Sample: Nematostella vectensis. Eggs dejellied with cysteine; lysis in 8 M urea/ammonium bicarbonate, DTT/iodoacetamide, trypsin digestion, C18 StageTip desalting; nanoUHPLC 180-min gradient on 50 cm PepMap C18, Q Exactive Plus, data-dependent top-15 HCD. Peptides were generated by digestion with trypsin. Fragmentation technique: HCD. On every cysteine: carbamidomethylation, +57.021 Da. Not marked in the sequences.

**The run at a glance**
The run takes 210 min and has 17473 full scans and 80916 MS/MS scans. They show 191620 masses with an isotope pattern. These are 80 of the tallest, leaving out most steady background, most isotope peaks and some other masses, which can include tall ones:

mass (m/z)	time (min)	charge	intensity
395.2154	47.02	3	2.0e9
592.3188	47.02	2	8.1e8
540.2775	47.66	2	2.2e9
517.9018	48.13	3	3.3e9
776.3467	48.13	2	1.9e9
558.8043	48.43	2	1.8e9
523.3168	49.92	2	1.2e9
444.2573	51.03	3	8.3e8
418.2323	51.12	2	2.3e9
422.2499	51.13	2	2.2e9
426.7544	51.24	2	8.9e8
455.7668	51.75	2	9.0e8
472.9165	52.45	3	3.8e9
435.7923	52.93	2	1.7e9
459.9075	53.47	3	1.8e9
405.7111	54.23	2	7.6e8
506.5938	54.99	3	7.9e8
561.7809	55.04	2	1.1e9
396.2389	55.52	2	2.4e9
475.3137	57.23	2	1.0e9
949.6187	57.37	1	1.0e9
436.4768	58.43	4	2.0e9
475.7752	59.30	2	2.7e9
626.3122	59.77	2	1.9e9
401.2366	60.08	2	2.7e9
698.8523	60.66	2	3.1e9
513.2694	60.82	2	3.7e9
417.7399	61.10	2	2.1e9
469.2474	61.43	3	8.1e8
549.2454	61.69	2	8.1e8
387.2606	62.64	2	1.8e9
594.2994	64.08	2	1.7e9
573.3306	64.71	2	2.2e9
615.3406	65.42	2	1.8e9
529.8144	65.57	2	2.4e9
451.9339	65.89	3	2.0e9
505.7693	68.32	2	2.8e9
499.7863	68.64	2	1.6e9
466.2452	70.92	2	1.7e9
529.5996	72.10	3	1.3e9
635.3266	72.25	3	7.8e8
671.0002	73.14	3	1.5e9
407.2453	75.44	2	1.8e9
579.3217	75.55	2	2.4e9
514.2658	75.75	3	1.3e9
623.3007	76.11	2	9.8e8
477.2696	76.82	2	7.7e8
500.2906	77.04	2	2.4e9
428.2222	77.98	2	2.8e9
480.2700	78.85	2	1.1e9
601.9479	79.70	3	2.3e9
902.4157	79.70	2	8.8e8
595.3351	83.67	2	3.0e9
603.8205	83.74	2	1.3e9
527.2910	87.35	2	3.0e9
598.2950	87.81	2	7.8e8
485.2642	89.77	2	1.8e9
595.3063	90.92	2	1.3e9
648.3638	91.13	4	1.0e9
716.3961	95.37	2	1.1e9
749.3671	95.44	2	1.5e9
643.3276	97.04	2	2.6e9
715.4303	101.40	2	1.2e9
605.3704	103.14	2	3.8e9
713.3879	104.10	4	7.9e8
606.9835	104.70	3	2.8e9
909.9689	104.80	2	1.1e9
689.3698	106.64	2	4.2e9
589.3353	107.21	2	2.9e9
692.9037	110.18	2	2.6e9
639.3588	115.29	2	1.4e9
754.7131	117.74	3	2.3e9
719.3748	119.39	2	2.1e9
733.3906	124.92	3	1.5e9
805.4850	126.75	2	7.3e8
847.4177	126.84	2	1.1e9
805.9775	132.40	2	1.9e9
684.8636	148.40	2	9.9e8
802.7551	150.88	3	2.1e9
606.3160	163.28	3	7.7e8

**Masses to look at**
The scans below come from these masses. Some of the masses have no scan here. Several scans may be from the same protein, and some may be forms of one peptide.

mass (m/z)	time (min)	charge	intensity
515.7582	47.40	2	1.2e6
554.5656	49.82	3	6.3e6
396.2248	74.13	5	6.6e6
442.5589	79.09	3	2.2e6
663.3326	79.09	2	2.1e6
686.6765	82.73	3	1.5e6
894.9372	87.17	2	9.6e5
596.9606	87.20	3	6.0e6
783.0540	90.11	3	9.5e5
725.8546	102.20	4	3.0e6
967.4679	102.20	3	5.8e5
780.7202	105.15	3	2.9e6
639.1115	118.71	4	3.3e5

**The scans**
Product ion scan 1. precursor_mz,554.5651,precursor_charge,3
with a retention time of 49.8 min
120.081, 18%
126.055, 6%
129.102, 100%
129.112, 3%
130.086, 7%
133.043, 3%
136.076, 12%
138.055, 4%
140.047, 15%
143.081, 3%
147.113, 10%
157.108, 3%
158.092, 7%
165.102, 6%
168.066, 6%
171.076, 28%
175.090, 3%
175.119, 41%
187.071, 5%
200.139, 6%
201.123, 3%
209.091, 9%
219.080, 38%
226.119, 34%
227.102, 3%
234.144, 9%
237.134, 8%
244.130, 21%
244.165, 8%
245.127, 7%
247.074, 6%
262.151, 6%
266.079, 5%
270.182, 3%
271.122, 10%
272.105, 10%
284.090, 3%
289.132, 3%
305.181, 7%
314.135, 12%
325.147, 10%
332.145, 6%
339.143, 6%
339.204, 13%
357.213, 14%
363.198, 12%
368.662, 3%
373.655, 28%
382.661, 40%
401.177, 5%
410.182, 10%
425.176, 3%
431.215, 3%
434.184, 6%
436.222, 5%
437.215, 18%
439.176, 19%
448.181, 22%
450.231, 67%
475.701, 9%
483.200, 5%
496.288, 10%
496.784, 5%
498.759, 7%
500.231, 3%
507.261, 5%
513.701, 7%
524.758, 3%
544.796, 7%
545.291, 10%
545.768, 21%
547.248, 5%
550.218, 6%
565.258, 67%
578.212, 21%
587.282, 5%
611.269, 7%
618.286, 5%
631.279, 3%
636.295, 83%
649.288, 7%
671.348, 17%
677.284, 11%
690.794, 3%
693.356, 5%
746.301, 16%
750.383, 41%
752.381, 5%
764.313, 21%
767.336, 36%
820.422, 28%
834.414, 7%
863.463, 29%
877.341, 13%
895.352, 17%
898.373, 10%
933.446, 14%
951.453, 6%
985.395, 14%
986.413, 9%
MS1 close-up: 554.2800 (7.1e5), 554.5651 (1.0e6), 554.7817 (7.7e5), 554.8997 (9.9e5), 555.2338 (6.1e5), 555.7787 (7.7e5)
Best candidate: DMGHHVSMMADSTSR (99%)
Protein: H(+)-transporting two-sector ATPase (NEMVEDRAFT_v1g246966, A7SRN1)
Annotation: 636.295 (y6) | 565.258 (y5) | 450.231 (y4) | 175.119 (y1) | 382.661 (b7++) | 219.080 (a2) | 767.336 (y7) | 373.655 (b7-H2O++) | 448.181 (b8++) | 764.313 (b7) | 578.212 (b5) | 439.176 (b8-H2O++) | 895.352 (b8) | 746.301 (b7-H2O) | 877.341 (b8-H2O) | 363.198 (y3) | 677.284 (b6) | 898.373 (y8) | 237.134 (internal HV) | 158.092 (y1-NH3) | 649.288 (a6) | 513.701 (b9++) | 611.269 (y11++) | 245.127 (y2-NH3) | 332.145 (internal GHH) | 262.151 (y2) | 247.074 (b2) | 550.218 (a5) | 339.143 (b6++) | 187.071 (internal AD) | 618.286 (y6-H2O) | 547.248 (y5-H2O) | 431.215 (internal GHHV) | 157.108 (y1-H2O) | 129.112 (R immonium)

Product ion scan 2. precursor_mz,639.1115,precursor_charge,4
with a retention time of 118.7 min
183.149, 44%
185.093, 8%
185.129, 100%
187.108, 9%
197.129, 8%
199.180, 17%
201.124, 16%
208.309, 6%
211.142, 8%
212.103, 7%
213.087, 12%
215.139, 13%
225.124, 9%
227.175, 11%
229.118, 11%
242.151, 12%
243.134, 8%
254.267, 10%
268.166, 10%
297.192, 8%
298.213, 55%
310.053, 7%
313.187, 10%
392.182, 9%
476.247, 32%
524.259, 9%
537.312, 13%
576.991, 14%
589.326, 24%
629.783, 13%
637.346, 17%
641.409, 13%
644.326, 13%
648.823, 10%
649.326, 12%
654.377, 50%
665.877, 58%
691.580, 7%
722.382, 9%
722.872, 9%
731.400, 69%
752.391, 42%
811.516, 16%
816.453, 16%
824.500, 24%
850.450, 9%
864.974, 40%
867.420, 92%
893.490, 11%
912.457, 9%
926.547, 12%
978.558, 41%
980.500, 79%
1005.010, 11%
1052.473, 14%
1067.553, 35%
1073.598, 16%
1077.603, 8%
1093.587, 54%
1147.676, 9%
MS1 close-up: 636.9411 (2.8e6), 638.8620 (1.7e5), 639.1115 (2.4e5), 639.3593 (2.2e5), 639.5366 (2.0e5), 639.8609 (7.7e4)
Best candidate: KPLSVELGPGIMGSIFDGIQRPLK as its M+1 isotope (90%)
Protein: H(+)-transporting two-sector ATPase (NEMVEDRAFT_v1g246966, A7SRN1)
Annotation: 731.400 (y13++) | 665.877 (y12++) | 654.377 (b6) | 978.558 (b10) | 864.974 (y16++) | 824.500 (b8) | 637.346 (b6-NH3) | 816.453 (y15++) | 1073.598 (y9) | 811.516 (y7) | 576.991 (y16+++) | 537.312 (y9++) | 641.409 (y5) | 926.547 (y8) | 893.490 (y17++) | 268.166 (internal LGP) | 722.382 (y13-H2O++) | 722.872 (y13-NH3++) | 212.103 (internal GPG)

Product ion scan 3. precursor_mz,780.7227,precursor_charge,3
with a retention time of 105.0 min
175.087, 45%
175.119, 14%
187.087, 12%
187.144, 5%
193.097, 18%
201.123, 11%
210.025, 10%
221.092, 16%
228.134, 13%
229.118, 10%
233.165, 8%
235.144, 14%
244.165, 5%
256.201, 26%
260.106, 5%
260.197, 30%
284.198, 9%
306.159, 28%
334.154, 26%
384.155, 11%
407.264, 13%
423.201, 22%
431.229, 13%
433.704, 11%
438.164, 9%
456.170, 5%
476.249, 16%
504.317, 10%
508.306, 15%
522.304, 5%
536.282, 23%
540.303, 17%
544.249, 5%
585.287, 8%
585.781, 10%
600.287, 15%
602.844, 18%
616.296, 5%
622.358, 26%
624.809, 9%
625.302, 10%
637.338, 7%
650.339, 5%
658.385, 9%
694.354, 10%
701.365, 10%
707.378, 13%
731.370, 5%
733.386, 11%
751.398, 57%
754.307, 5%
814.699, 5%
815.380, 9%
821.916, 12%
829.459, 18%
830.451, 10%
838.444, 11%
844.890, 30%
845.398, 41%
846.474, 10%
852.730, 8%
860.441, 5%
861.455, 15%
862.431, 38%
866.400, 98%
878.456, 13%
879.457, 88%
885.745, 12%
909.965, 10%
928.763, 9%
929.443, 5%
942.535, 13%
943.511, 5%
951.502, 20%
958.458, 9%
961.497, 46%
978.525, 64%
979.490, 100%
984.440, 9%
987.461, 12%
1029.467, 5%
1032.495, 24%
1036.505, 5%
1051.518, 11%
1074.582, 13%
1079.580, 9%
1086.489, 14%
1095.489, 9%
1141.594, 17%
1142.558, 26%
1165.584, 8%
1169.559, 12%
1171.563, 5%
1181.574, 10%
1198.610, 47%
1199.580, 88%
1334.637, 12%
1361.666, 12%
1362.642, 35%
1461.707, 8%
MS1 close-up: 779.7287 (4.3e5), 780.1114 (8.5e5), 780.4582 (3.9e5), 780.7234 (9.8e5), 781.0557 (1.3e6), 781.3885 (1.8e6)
Best candidate: IGDHITGGDIYGYVQENTFIK (99%)
Protein: H(+)-transporting two-sector ATPase (NEMVEDRAFT_v1g246966, A7SRN1)
Annotation: 979.490 (b10) | 866.400 (b9) | 879.457 (y7) | 1199.580 (b12) | 978.525 (y8) | 751.398 (y6) | 1198.610 (y10) | 961.497 (y8-NH3) | 862.431 (y7-NH3) | 1362.642 (b13) | 260.197 (y2) | 1142.558 (b11) | 622.358 (y5) | 536.282 (b5) | 423.201 (b4) | 193.097 (internal YG-CO) | 1141.594 (y9) | 476.249 (internal NTFI) | 221.092 (internal YG) | 600.287 (b12++) | 861.455 (y7-H2O) | 508.306 (y4) | 228.134 (internal VQ) | 407.264 (y3) | 431.229 (y7-H2O++) | 1361.666 (y11) | 1334.637 (a13) | 733.386 (y6-H2O) | 384.155 (internal YGY) | 201.123 (internal DI-CO) | 433.704 (b9++) | 1181.574 (b12-H2O) | 694.354 (b7) | 229.118 (internal DI) | 958.458 (b18-H2O++) | 815.380 (y14-NH3++) | 1461.707 (b14) | 637.338 (b6)

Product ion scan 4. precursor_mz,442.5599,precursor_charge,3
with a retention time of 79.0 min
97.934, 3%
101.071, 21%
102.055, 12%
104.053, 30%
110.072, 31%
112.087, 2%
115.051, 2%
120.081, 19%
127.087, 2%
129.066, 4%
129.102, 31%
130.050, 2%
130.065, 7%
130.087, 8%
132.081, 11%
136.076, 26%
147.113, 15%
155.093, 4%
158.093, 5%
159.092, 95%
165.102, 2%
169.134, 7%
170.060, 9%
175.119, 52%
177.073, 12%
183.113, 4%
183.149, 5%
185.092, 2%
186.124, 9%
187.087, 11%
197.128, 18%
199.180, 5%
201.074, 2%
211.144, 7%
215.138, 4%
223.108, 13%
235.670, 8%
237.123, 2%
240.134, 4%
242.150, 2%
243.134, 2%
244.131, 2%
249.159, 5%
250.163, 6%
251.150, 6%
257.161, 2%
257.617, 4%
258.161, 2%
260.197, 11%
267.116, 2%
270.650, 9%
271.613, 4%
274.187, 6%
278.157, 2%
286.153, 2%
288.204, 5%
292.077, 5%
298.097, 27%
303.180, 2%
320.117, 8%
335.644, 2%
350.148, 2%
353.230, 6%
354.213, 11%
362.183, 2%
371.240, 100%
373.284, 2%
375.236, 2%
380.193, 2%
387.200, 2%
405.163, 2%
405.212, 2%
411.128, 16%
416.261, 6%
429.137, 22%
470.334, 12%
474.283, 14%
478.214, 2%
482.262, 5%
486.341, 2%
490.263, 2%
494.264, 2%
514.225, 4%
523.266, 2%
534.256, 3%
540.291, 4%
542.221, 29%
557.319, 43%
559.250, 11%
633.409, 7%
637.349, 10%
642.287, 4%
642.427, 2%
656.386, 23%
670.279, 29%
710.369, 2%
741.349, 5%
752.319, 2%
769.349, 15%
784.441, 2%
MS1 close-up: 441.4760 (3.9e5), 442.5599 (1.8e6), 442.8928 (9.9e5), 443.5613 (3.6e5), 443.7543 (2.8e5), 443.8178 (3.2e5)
Best candidate: HCMLQVWPVR (99%)
Protein: H(+)-transporting two-sector ATPase (NEMVEDRAFT_v1g246966, A7SRN1)
Annotation: 371.240 (y3) | 159.092 (W immonium) | 175.119 (y1) | 557.319 (y4) | 110.072 (H immonium) | 104.053 (M immonium) | 542.221 (b4) | 670.279 (b5) | 298.097 (b2) | 656.386 (y5) | 429.137 (b3) | 101.071 (Q immonium) | 197.128 (internal PV) | 411.128 (b3-H2O) | 769.349 (b6) | 354.213 (y3-NH3) | 270.650 (y4-NH3++) | 186.124 (y3++) | 169.134 (internal PV-CO) | 274.187 (y2) | 353.230 (y3-H2O) | 158.093 (y1-NH3) | 741.349 (a6) | 292.077 (internal CM) | 271.613 (b4++) | 540.291 (y4-NH3) | 514.225 (a4) | 642.287 (a5) | 335.644 (b5++) | 405.163 (internal CML) | 784.441 (y6) | 257.161 (y2-NH3) | 752.319 (b6-NH3) | 286.153 (internal VW) | 258.161 (internal VW-CO) | 478.214 (b7++) | 242.150 (internal LQ) | 112.087 (R-NH3 immonium)

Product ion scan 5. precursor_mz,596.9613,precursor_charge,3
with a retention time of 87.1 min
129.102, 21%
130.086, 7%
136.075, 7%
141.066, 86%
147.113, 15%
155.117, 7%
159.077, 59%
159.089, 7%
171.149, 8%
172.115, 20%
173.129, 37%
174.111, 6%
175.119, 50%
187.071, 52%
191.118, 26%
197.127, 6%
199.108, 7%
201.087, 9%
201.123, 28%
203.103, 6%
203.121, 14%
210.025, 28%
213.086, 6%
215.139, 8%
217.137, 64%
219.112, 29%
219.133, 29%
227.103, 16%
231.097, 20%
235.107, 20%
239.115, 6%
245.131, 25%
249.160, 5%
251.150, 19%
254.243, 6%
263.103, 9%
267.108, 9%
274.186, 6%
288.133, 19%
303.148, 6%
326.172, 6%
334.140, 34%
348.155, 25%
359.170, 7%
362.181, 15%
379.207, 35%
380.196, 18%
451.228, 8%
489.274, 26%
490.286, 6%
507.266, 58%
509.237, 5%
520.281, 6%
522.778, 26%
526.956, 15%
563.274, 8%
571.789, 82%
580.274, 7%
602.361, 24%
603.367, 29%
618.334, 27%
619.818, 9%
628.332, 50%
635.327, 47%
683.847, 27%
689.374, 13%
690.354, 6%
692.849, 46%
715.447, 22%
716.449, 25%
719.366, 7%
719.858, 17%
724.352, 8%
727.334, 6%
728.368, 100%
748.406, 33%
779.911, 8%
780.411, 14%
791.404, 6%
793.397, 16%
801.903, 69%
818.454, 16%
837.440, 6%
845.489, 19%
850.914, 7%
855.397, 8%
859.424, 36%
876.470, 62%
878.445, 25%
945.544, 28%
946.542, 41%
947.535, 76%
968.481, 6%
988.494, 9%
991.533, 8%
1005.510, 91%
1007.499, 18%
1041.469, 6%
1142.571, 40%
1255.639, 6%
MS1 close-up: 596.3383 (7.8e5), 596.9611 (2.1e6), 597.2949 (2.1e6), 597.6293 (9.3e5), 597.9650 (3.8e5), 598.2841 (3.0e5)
Best candidate: ADFAELHEQLQQGFR (99%)
Protein: H(+)-transporting two-sector ATPase (NEMVEDRAFT_v1g246966, A7SRN1)
Annotation: 728.368 (y12++) | 1005.510 (y8) | 571.789 (y9++) | 801.903 (y13++) | 876.470 (y7) | 159.077 (a2) | 507.266 (y4) | 187.071 (b2) | 175.119 (y1) | 628.332 (y10++) | 635.327 (y5) | 692.849 (y11++) | 1142.571 (y9) | 859.424 (y14++) | 379.207 (y3) | 334.140 (b3) | 748.406 (y6) | 219.112 (internal FA) | 683.847 (y11-H2O++) | 191.118 (internal FA-CO) | 348.155 (internal FAE) | 235.107 (internal DF-CO) | 251.150 (internal LH) | 719.858 (y12-NH3++) | 793.397 (y13-NH3++) | 362.181 (y3-NH3) | 263.103 (internal DF) | 619.818 (y10-NH3++) | 267.108 (internal HE) | 988.494 (y8-NH3) | 201.087 (internal AE) | 451.228 (internal AELH) | 563.274 (y9-NH3++) | 719.366 (y12-H2O++) | 850.914 (y14-NH3++) | 1255.639 (y10) | 1041.469 (b9) | 239.115 (internal HE-CO) | 509.237 (internal ELHE)

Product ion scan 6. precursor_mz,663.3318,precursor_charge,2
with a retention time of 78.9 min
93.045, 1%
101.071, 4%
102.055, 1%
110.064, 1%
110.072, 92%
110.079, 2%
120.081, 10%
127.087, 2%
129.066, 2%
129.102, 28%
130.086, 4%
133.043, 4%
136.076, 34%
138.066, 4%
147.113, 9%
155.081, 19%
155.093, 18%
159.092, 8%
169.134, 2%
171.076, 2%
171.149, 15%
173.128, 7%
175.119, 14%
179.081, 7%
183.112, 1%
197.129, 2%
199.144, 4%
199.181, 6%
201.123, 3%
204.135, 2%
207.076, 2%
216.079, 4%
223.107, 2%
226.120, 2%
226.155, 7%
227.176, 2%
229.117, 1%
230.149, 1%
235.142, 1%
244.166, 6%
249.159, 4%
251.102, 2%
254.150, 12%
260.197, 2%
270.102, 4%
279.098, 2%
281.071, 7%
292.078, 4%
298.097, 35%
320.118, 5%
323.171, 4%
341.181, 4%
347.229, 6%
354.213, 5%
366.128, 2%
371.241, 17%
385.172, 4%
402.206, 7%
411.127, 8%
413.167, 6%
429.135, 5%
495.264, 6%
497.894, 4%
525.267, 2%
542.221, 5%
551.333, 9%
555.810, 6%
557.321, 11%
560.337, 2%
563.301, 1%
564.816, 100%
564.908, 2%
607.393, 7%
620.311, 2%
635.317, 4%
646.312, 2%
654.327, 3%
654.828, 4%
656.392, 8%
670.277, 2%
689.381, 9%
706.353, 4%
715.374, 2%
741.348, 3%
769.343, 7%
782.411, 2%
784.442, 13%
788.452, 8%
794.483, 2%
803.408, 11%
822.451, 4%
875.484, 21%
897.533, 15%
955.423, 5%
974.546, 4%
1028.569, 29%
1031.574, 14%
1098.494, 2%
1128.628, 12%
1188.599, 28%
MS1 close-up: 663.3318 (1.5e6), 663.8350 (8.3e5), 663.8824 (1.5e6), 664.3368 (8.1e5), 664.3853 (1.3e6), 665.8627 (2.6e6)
The same neutral mass as scan 4, in a different charge state and at about the same time. Recurring here: that scan's b4, b5, b6, y1, y3, y4, y5 and y6.
Best candidate: HCMLQVWPVR (99%)
Protein: H(+)-transporting two-sector ATPase (NEMVEDRAFT_v1g246966, A7SRN1)
Annotation: 110.072 (H immonium) | 298.097 (b2) | 1028.569 (y8) | 1188.599 (y9) | 371.241 (y3) | 897.533 (y7) | 175.119 (y1) | 784.442 (y6) | 557.321 (y4) | 411.127 (b3-H2O) | 656.392 (y5) | 159.092 (W immonium) | 769.343 (b6) | 429.135 (b3) | 354.213 (y3-NH3) | 542.221 (b4) | 955.423 (b7) | 654.828 (prec-NH3++) | 101.071 (Q immonium) | 270.102 (a2) | 385.172 (b6++) | 133.043 (C(cam) immonium) | 654.327 (prec-H2O++) | 741.348 (a6) | 670.277 (b5)
Likely co-fragmented peptide: VVPGVSVENVSLK (2+), giving 147.113 (y1) | 199.144 (b2) | 260.197 (y2) | 347.229 (y3) | 560.337 (y5) | 689.381 (y6) | 788.452 (y7) | 875.484 (y8) | 974.546 (y9) | 1031.574 (y10) | 1128.628 (y11)

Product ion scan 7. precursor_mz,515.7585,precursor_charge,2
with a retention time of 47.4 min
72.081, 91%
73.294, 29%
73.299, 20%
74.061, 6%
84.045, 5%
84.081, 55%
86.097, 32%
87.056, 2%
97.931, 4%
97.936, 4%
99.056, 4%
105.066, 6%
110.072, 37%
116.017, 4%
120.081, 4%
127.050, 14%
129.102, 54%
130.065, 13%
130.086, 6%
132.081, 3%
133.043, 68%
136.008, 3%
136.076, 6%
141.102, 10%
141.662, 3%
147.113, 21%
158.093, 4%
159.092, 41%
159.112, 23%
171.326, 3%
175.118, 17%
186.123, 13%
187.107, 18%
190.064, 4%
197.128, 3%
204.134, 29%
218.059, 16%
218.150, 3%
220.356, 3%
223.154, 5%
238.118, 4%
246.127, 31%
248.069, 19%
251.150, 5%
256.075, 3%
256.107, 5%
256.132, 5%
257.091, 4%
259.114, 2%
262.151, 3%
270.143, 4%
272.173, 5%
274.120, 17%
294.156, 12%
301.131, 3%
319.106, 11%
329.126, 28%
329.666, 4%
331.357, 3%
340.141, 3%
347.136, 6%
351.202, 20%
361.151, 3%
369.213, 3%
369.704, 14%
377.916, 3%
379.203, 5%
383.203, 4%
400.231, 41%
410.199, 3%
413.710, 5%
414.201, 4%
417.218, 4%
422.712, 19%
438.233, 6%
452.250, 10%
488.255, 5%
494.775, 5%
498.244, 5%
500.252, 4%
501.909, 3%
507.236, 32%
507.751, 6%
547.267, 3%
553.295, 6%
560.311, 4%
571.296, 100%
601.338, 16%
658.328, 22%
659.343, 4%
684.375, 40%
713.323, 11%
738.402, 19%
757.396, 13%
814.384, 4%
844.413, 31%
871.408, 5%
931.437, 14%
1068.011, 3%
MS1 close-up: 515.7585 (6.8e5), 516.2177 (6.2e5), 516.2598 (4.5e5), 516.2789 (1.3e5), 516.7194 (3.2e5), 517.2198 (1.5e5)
Best candidate: VSCLGNPQR (98%)
Protein: H(+)-transporting two-sector ATPase (NEMVEDRAFT_v1g246966, A7SRN1)
Annotation: 571.296 (y5) | 72.081 (V immonium) | 133.043 (C(cam) immonium) | 400.231 (y3) | 684.375 (y6) | 507.236 (prec-NH3++) | 86.097 (L/I immonium) | 844.413 (y7) | 329.126 (b3-H2O) | 159.112 (a2) | 422.712 (y7++) | 187.107 (b2) | 175.118 (y1) | 931.437 (y8) | 347.136 (b3) | 84.045 (Q-NH3 immonium) | 414.201 (y7-NH3++) | 383.203 (y3-NH3) | 158.093 (y1-NH3) | 361.151 (internal SCL) | 87.056 (N immonium)

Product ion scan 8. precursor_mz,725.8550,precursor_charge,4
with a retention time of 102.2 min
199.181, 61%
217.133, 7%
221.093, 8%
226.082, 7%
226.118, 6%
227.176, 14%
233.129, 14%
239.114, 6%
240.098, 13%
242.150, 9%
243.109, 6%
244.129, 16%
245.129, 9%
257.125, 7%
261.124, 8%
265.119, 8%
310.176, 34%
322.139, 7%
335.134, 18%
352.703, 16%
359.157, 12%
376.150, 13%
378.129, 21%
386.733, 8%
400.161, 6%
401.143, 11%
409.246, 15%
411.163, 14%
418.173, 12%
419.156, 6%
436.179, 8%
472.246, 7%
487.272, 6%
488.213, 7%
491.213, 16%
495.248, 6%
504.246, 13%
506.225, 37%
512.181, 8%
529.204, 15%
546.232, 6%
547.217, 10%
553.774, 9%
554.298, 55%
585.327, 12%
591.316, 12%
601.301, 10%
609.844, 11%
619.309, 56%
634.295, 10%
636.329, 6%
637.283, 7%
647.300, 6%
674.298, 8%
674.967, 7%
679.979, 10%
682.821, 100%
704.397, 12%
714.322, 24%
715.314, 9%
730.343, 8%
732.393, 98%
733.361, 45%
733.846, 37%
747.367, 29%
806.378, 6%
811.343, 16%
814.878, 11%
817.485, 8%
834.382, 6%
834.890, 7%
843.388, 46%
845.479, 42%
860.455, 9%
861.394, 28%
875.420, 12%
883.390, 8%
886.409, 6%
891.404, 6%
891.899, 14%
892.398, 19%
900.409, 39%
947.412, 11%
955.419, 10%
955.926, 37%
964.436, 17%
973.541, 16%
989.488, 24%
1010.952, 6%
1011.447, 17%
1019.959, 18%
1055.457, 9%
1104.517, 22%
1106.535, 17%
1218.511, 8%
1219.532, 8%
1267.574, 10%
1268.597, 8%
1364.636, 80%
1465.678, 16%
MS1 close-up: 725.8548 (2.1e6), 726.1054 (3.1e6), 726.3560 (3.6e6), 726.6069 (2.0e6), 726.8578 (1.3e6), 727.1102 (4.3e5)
Best candidate: LIKDDFLQQNGYTPYDKFCPFYK (99%)
Protein: H(+)-transporting two-sector ATPase (NEMVEDRAFT_v1g246966, A7SRN1)
Annotation: 682.821 (y10++) | 732.393 (b6) | 1364.636 (y10) | 199.181 (a2) | 554.298 (y4) | 843.388 (y13++) | 845.479 (b7) | 900.409 (y14++) | 955.926 (y15-NH3++) | 506.225 (internal KDDF) | 310.176 (y2) | 861.394 (y6) | 714.322 (y5) | 989.488 (y7) | 1104.517 (y8) | 378.129 (internal DDF) | 892.398 (y14-NH3++ 13C) | 335.134 (internal NGY) | 1019.959 (y16-NH3++) | 964.436 (y15++) | 811.343 (internal PYDKFC) | 244.129 (internal KD) | 491.213 (internal DDFL) | 1465.678 (y11) | 973.541 (b8) | 227.176 (b2) | 233.129 (internal PY-CO) | 891.899 (y14-NH3++) | 504.246 (internal DFLQ) | 376.150 (internal PYD) | 585.327 (b5) | 704.397 (a6) | 359.157 (internal KDD) | 814.878 (y12++) | 1267.574 (y9) | 634.295 (y9++) | 242.150 (internal LQ) | 245.129 (internal PF) | 265.119 (internal YT) | 221.093 (internal GY) | 817.485 (a7) | 261.124 (internal PY) | 322.139 (internal GYT) | 834.890 (y13-H2O++ 13C) | 257.125 (internal QQ) | 217.133 (internal PF-CO) | 891.404 (y14-H2O++) | 243.109 (internal QN) | 495.248 (y7++) | 834.382 (y13-H2O++) | 487.272 (b8++)

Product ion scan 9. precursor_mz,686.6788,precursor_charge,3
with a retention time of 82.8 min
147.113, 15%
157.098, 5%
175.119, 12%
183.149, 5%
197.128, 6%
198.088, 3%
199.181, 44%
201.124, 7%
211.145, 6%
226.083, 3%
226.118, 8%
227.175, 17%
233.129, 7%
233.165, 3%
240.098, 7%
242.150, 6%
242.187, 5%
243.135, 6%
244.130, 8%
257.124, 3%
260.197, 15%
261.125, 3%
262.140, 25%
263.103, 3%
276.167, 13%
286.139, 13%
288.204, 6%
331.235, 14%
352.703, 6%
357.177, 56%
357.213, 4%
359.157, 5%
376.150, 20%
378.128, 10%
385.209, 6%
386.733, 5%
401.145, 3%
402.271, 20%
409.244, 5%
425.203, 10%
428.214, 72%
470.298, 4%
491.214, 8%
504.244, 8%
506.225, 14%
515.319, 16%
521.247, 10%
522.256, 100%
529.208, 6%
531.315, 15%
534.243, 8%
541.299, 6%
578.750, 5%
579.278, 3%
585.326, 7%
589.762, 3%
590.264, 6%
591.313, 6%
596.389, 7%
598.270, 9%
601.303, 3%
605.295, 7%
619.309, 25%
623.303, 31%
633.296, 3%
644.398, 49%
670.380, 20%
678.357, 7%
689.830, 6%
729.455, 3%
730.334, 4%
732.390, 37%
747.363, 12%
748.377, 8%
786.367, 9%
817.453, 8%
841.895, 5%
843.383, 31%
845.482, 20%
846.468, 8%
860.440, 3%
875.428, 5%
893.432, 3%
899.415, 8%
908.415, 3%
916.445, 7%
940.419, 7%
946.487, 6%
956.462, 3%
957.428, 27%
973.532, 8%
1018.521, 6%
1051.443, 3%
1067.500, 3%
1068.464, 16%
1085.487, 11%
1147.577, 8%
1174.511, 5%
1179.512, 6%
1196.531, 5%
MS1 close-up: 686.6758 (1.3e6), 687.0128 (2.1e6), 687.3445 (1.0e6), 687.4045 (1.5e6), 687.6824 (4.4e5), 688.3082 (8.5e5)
Relative to scan 8, the neutral mass is about 842.38 Da lighter. Recurring here: that scan's b2, b5, b6, b7 and b8. Shifted by that mass: that scan's y7 to 147.113 (y1 here), y8 to 262.140 (y2 here), y9 to 425.203 (y3 here), y10 to 522.256 (y4 here), y11 to 623.303 (y5 here).
Best candidate: LIKDDFLQQNGYTPYDK (99%)
Protein: H(+)-transporting two-sector ATPase (NEMVEDRAFT_v1g246966, A7SRN1)
Annotation: 522.256 (y4) | 199.181 (a2) | 732.390 (b6) | 843.383 (y7) | 623.303 (y5) | 957.428 (y8) | 262.140 (y2) | 376.150 (internal PYD) | 845.482 (b7) | 227.175 (b2) | 1068.464 (y9-NH3) | 147.113 (y1) | 506.225 (internal KDDF) | 1085.487 (y9) | 425.203 (y3) | 378.128 (internal DDF) | 786.367 (y6) | 598.270 (y10-H2O++) | 244.130 (y2-H2O) | 973.532 (b8) | 504.244 (y4-H2O) | 491.214 (internal DDFL) | 534.243 (y9-H2O++) | 605.295 (y5-H2O) | 585.326 (b5) | 233.129 (internal PY-CO) | 242.150 (internal LQ) | 1196.531 (y10-NH3) | 242.187 (internal IK) | 359.157 (internal KDD) | 470.298 (b4) | 357.213 (internal IKD) | 257.124 (internal QQ) | 956.462 (b16++) | 261.125 (internal PY) | 263.103 (internal DF)

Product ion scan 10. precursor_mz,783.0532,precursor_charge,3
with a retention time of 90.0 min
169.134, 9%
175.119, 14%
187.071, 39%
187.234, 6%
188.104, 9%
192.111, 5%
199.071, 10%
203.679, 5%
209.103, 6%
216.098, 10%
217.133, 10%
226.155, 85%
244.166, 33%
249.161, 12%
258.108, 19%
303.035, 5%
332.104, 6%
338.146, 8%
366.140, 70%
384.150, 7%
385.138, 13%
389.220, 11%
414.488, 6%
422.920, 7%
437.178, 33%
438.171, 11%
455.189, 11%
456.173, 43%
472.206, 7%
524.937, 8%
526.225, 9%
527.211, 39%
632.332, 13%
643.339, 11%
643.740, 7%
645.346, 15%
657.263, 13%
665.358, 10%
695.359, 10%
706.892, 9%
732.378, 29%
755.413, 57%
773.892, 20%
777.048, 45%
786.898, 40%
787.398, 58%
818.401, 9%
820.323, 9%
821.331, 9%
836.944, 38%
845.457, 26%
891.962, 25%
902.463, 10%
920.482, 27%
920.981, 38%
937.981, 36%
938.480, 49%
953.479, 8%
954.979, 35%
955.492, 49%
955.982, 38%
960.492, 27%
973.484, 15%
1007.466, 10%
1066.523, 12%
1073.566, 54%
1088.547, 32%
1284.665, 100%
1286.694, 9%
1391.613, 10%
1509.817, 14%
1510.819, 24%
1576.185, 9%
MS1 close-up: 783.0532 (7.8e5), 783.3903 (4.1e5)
Best candidate: QSGEAAMYPKPVQDLSGWQVR (99%)
Protein: RCC1-like domain-containing protein (NEMVEDRAFT_v1g179224, A7RL61)
Annotation: 1284.665 (y11) | 226.155 (internal PK) | 755.413 (y13++) | 938.480 (y16++ 13C) | 777.048 (prec-H2O+++) | 456.173 (b5-NH3) | 527.211 (b6-NH3) | 187.071 (internal GE) | 836.944 (y14++) | 937.981 (y16++) | 1088.547 (y9) | 732.378 (y6) | 960.492 (y8) | 845.457 (y7) | 1510.819 (y13 13C) | 258.108 (internal GEA) | 645.346 (y5) | 1509.817 (y13) | 175.119 (y1) | 657.263 (b7-H2O) | 385.138 (b4-NH3) | 1066.523 (y19++) | 389.220 (internal YPK) | 455.189 (b5-H2O) | 216.098 (b2) | 902.463 (y15++) | 665.358 (internal PKPVQD) | 199.071 (b2-NH3) | 706.892 (y12++) | 821.331 (b8-H2O 13C) | 820.323 (b8-H2O) | 188.104 (a2) | 526.225 (b6-H2O) | 384.150 (b4-H2O)

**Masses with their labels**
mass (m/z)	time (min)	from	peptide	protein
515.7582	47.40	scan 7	VSCLGNPQR	H(+)-transporting two-sector ATPase (A7SRN1)
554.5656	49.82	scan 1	DMGHHVSMMADSTSR	H(+)-transporting two-sector ATPase (A7SRN1)
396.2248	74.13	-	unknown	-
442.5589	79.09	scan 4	HCMLQVWPVR	H(+)-transporting two-sector ATPase (A7SRN1)
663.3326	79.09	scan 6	HCMLQVWPVR	H(+)-transporting two-sector ATPase (A7SRN1)
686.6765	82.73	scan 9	LIKDDFLQQNGYTPYDK	H(+)-transporting two-sector ATPase (A7SRN1)
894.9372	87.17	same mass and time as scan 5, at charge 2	ADFAELHEQLQQGFR	H(+)-transporting two-sector ATPase (A7SRN1)
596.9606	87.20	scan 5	ADFAELHEQLQQGFR	H(+)-transporting two-sector ATPase (A7SRN1)
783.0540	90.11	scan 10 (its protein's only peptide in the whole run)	QSGEAAMYPKPVQDLSGWQVR	RCC1-like domain-containing protein (A7RL61) (rests on one peptide)
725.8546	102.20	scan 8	LIKDDFLQQNGYTPYDKFCPFYK	H(+)-transporting two-sector ATPase (A7SRN1)
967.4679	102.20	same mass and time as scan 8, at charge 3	LIKDDFLQQNGYTPYDKFCPFYK	H(+)-transporting two-sector ATPase (A7SRN1)
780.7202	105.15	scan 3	IGDHITGGDIYGYVQENTFIK	H(+)-transporting two-sector ATPase (A7SRN1)
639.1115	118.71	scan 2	KPLSVELGPGIMGSIFDGIQRPLK as its M+1 isotope	H(+)-transporting two-sector ATPase (A7SRN1)

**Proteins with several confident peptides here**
- Scans 1, 2, 3, 4, 5, 6, 7, 8 and 9: 8 peptides of H(+)-transporting two-sector ATPase (NEMVEDRAFT_v1g246966, A7SRN1). These scans cover residues 83-106, 141-161, 201-210, 337-351, 390-398, 512-534 and 597-611 of its 615 residues.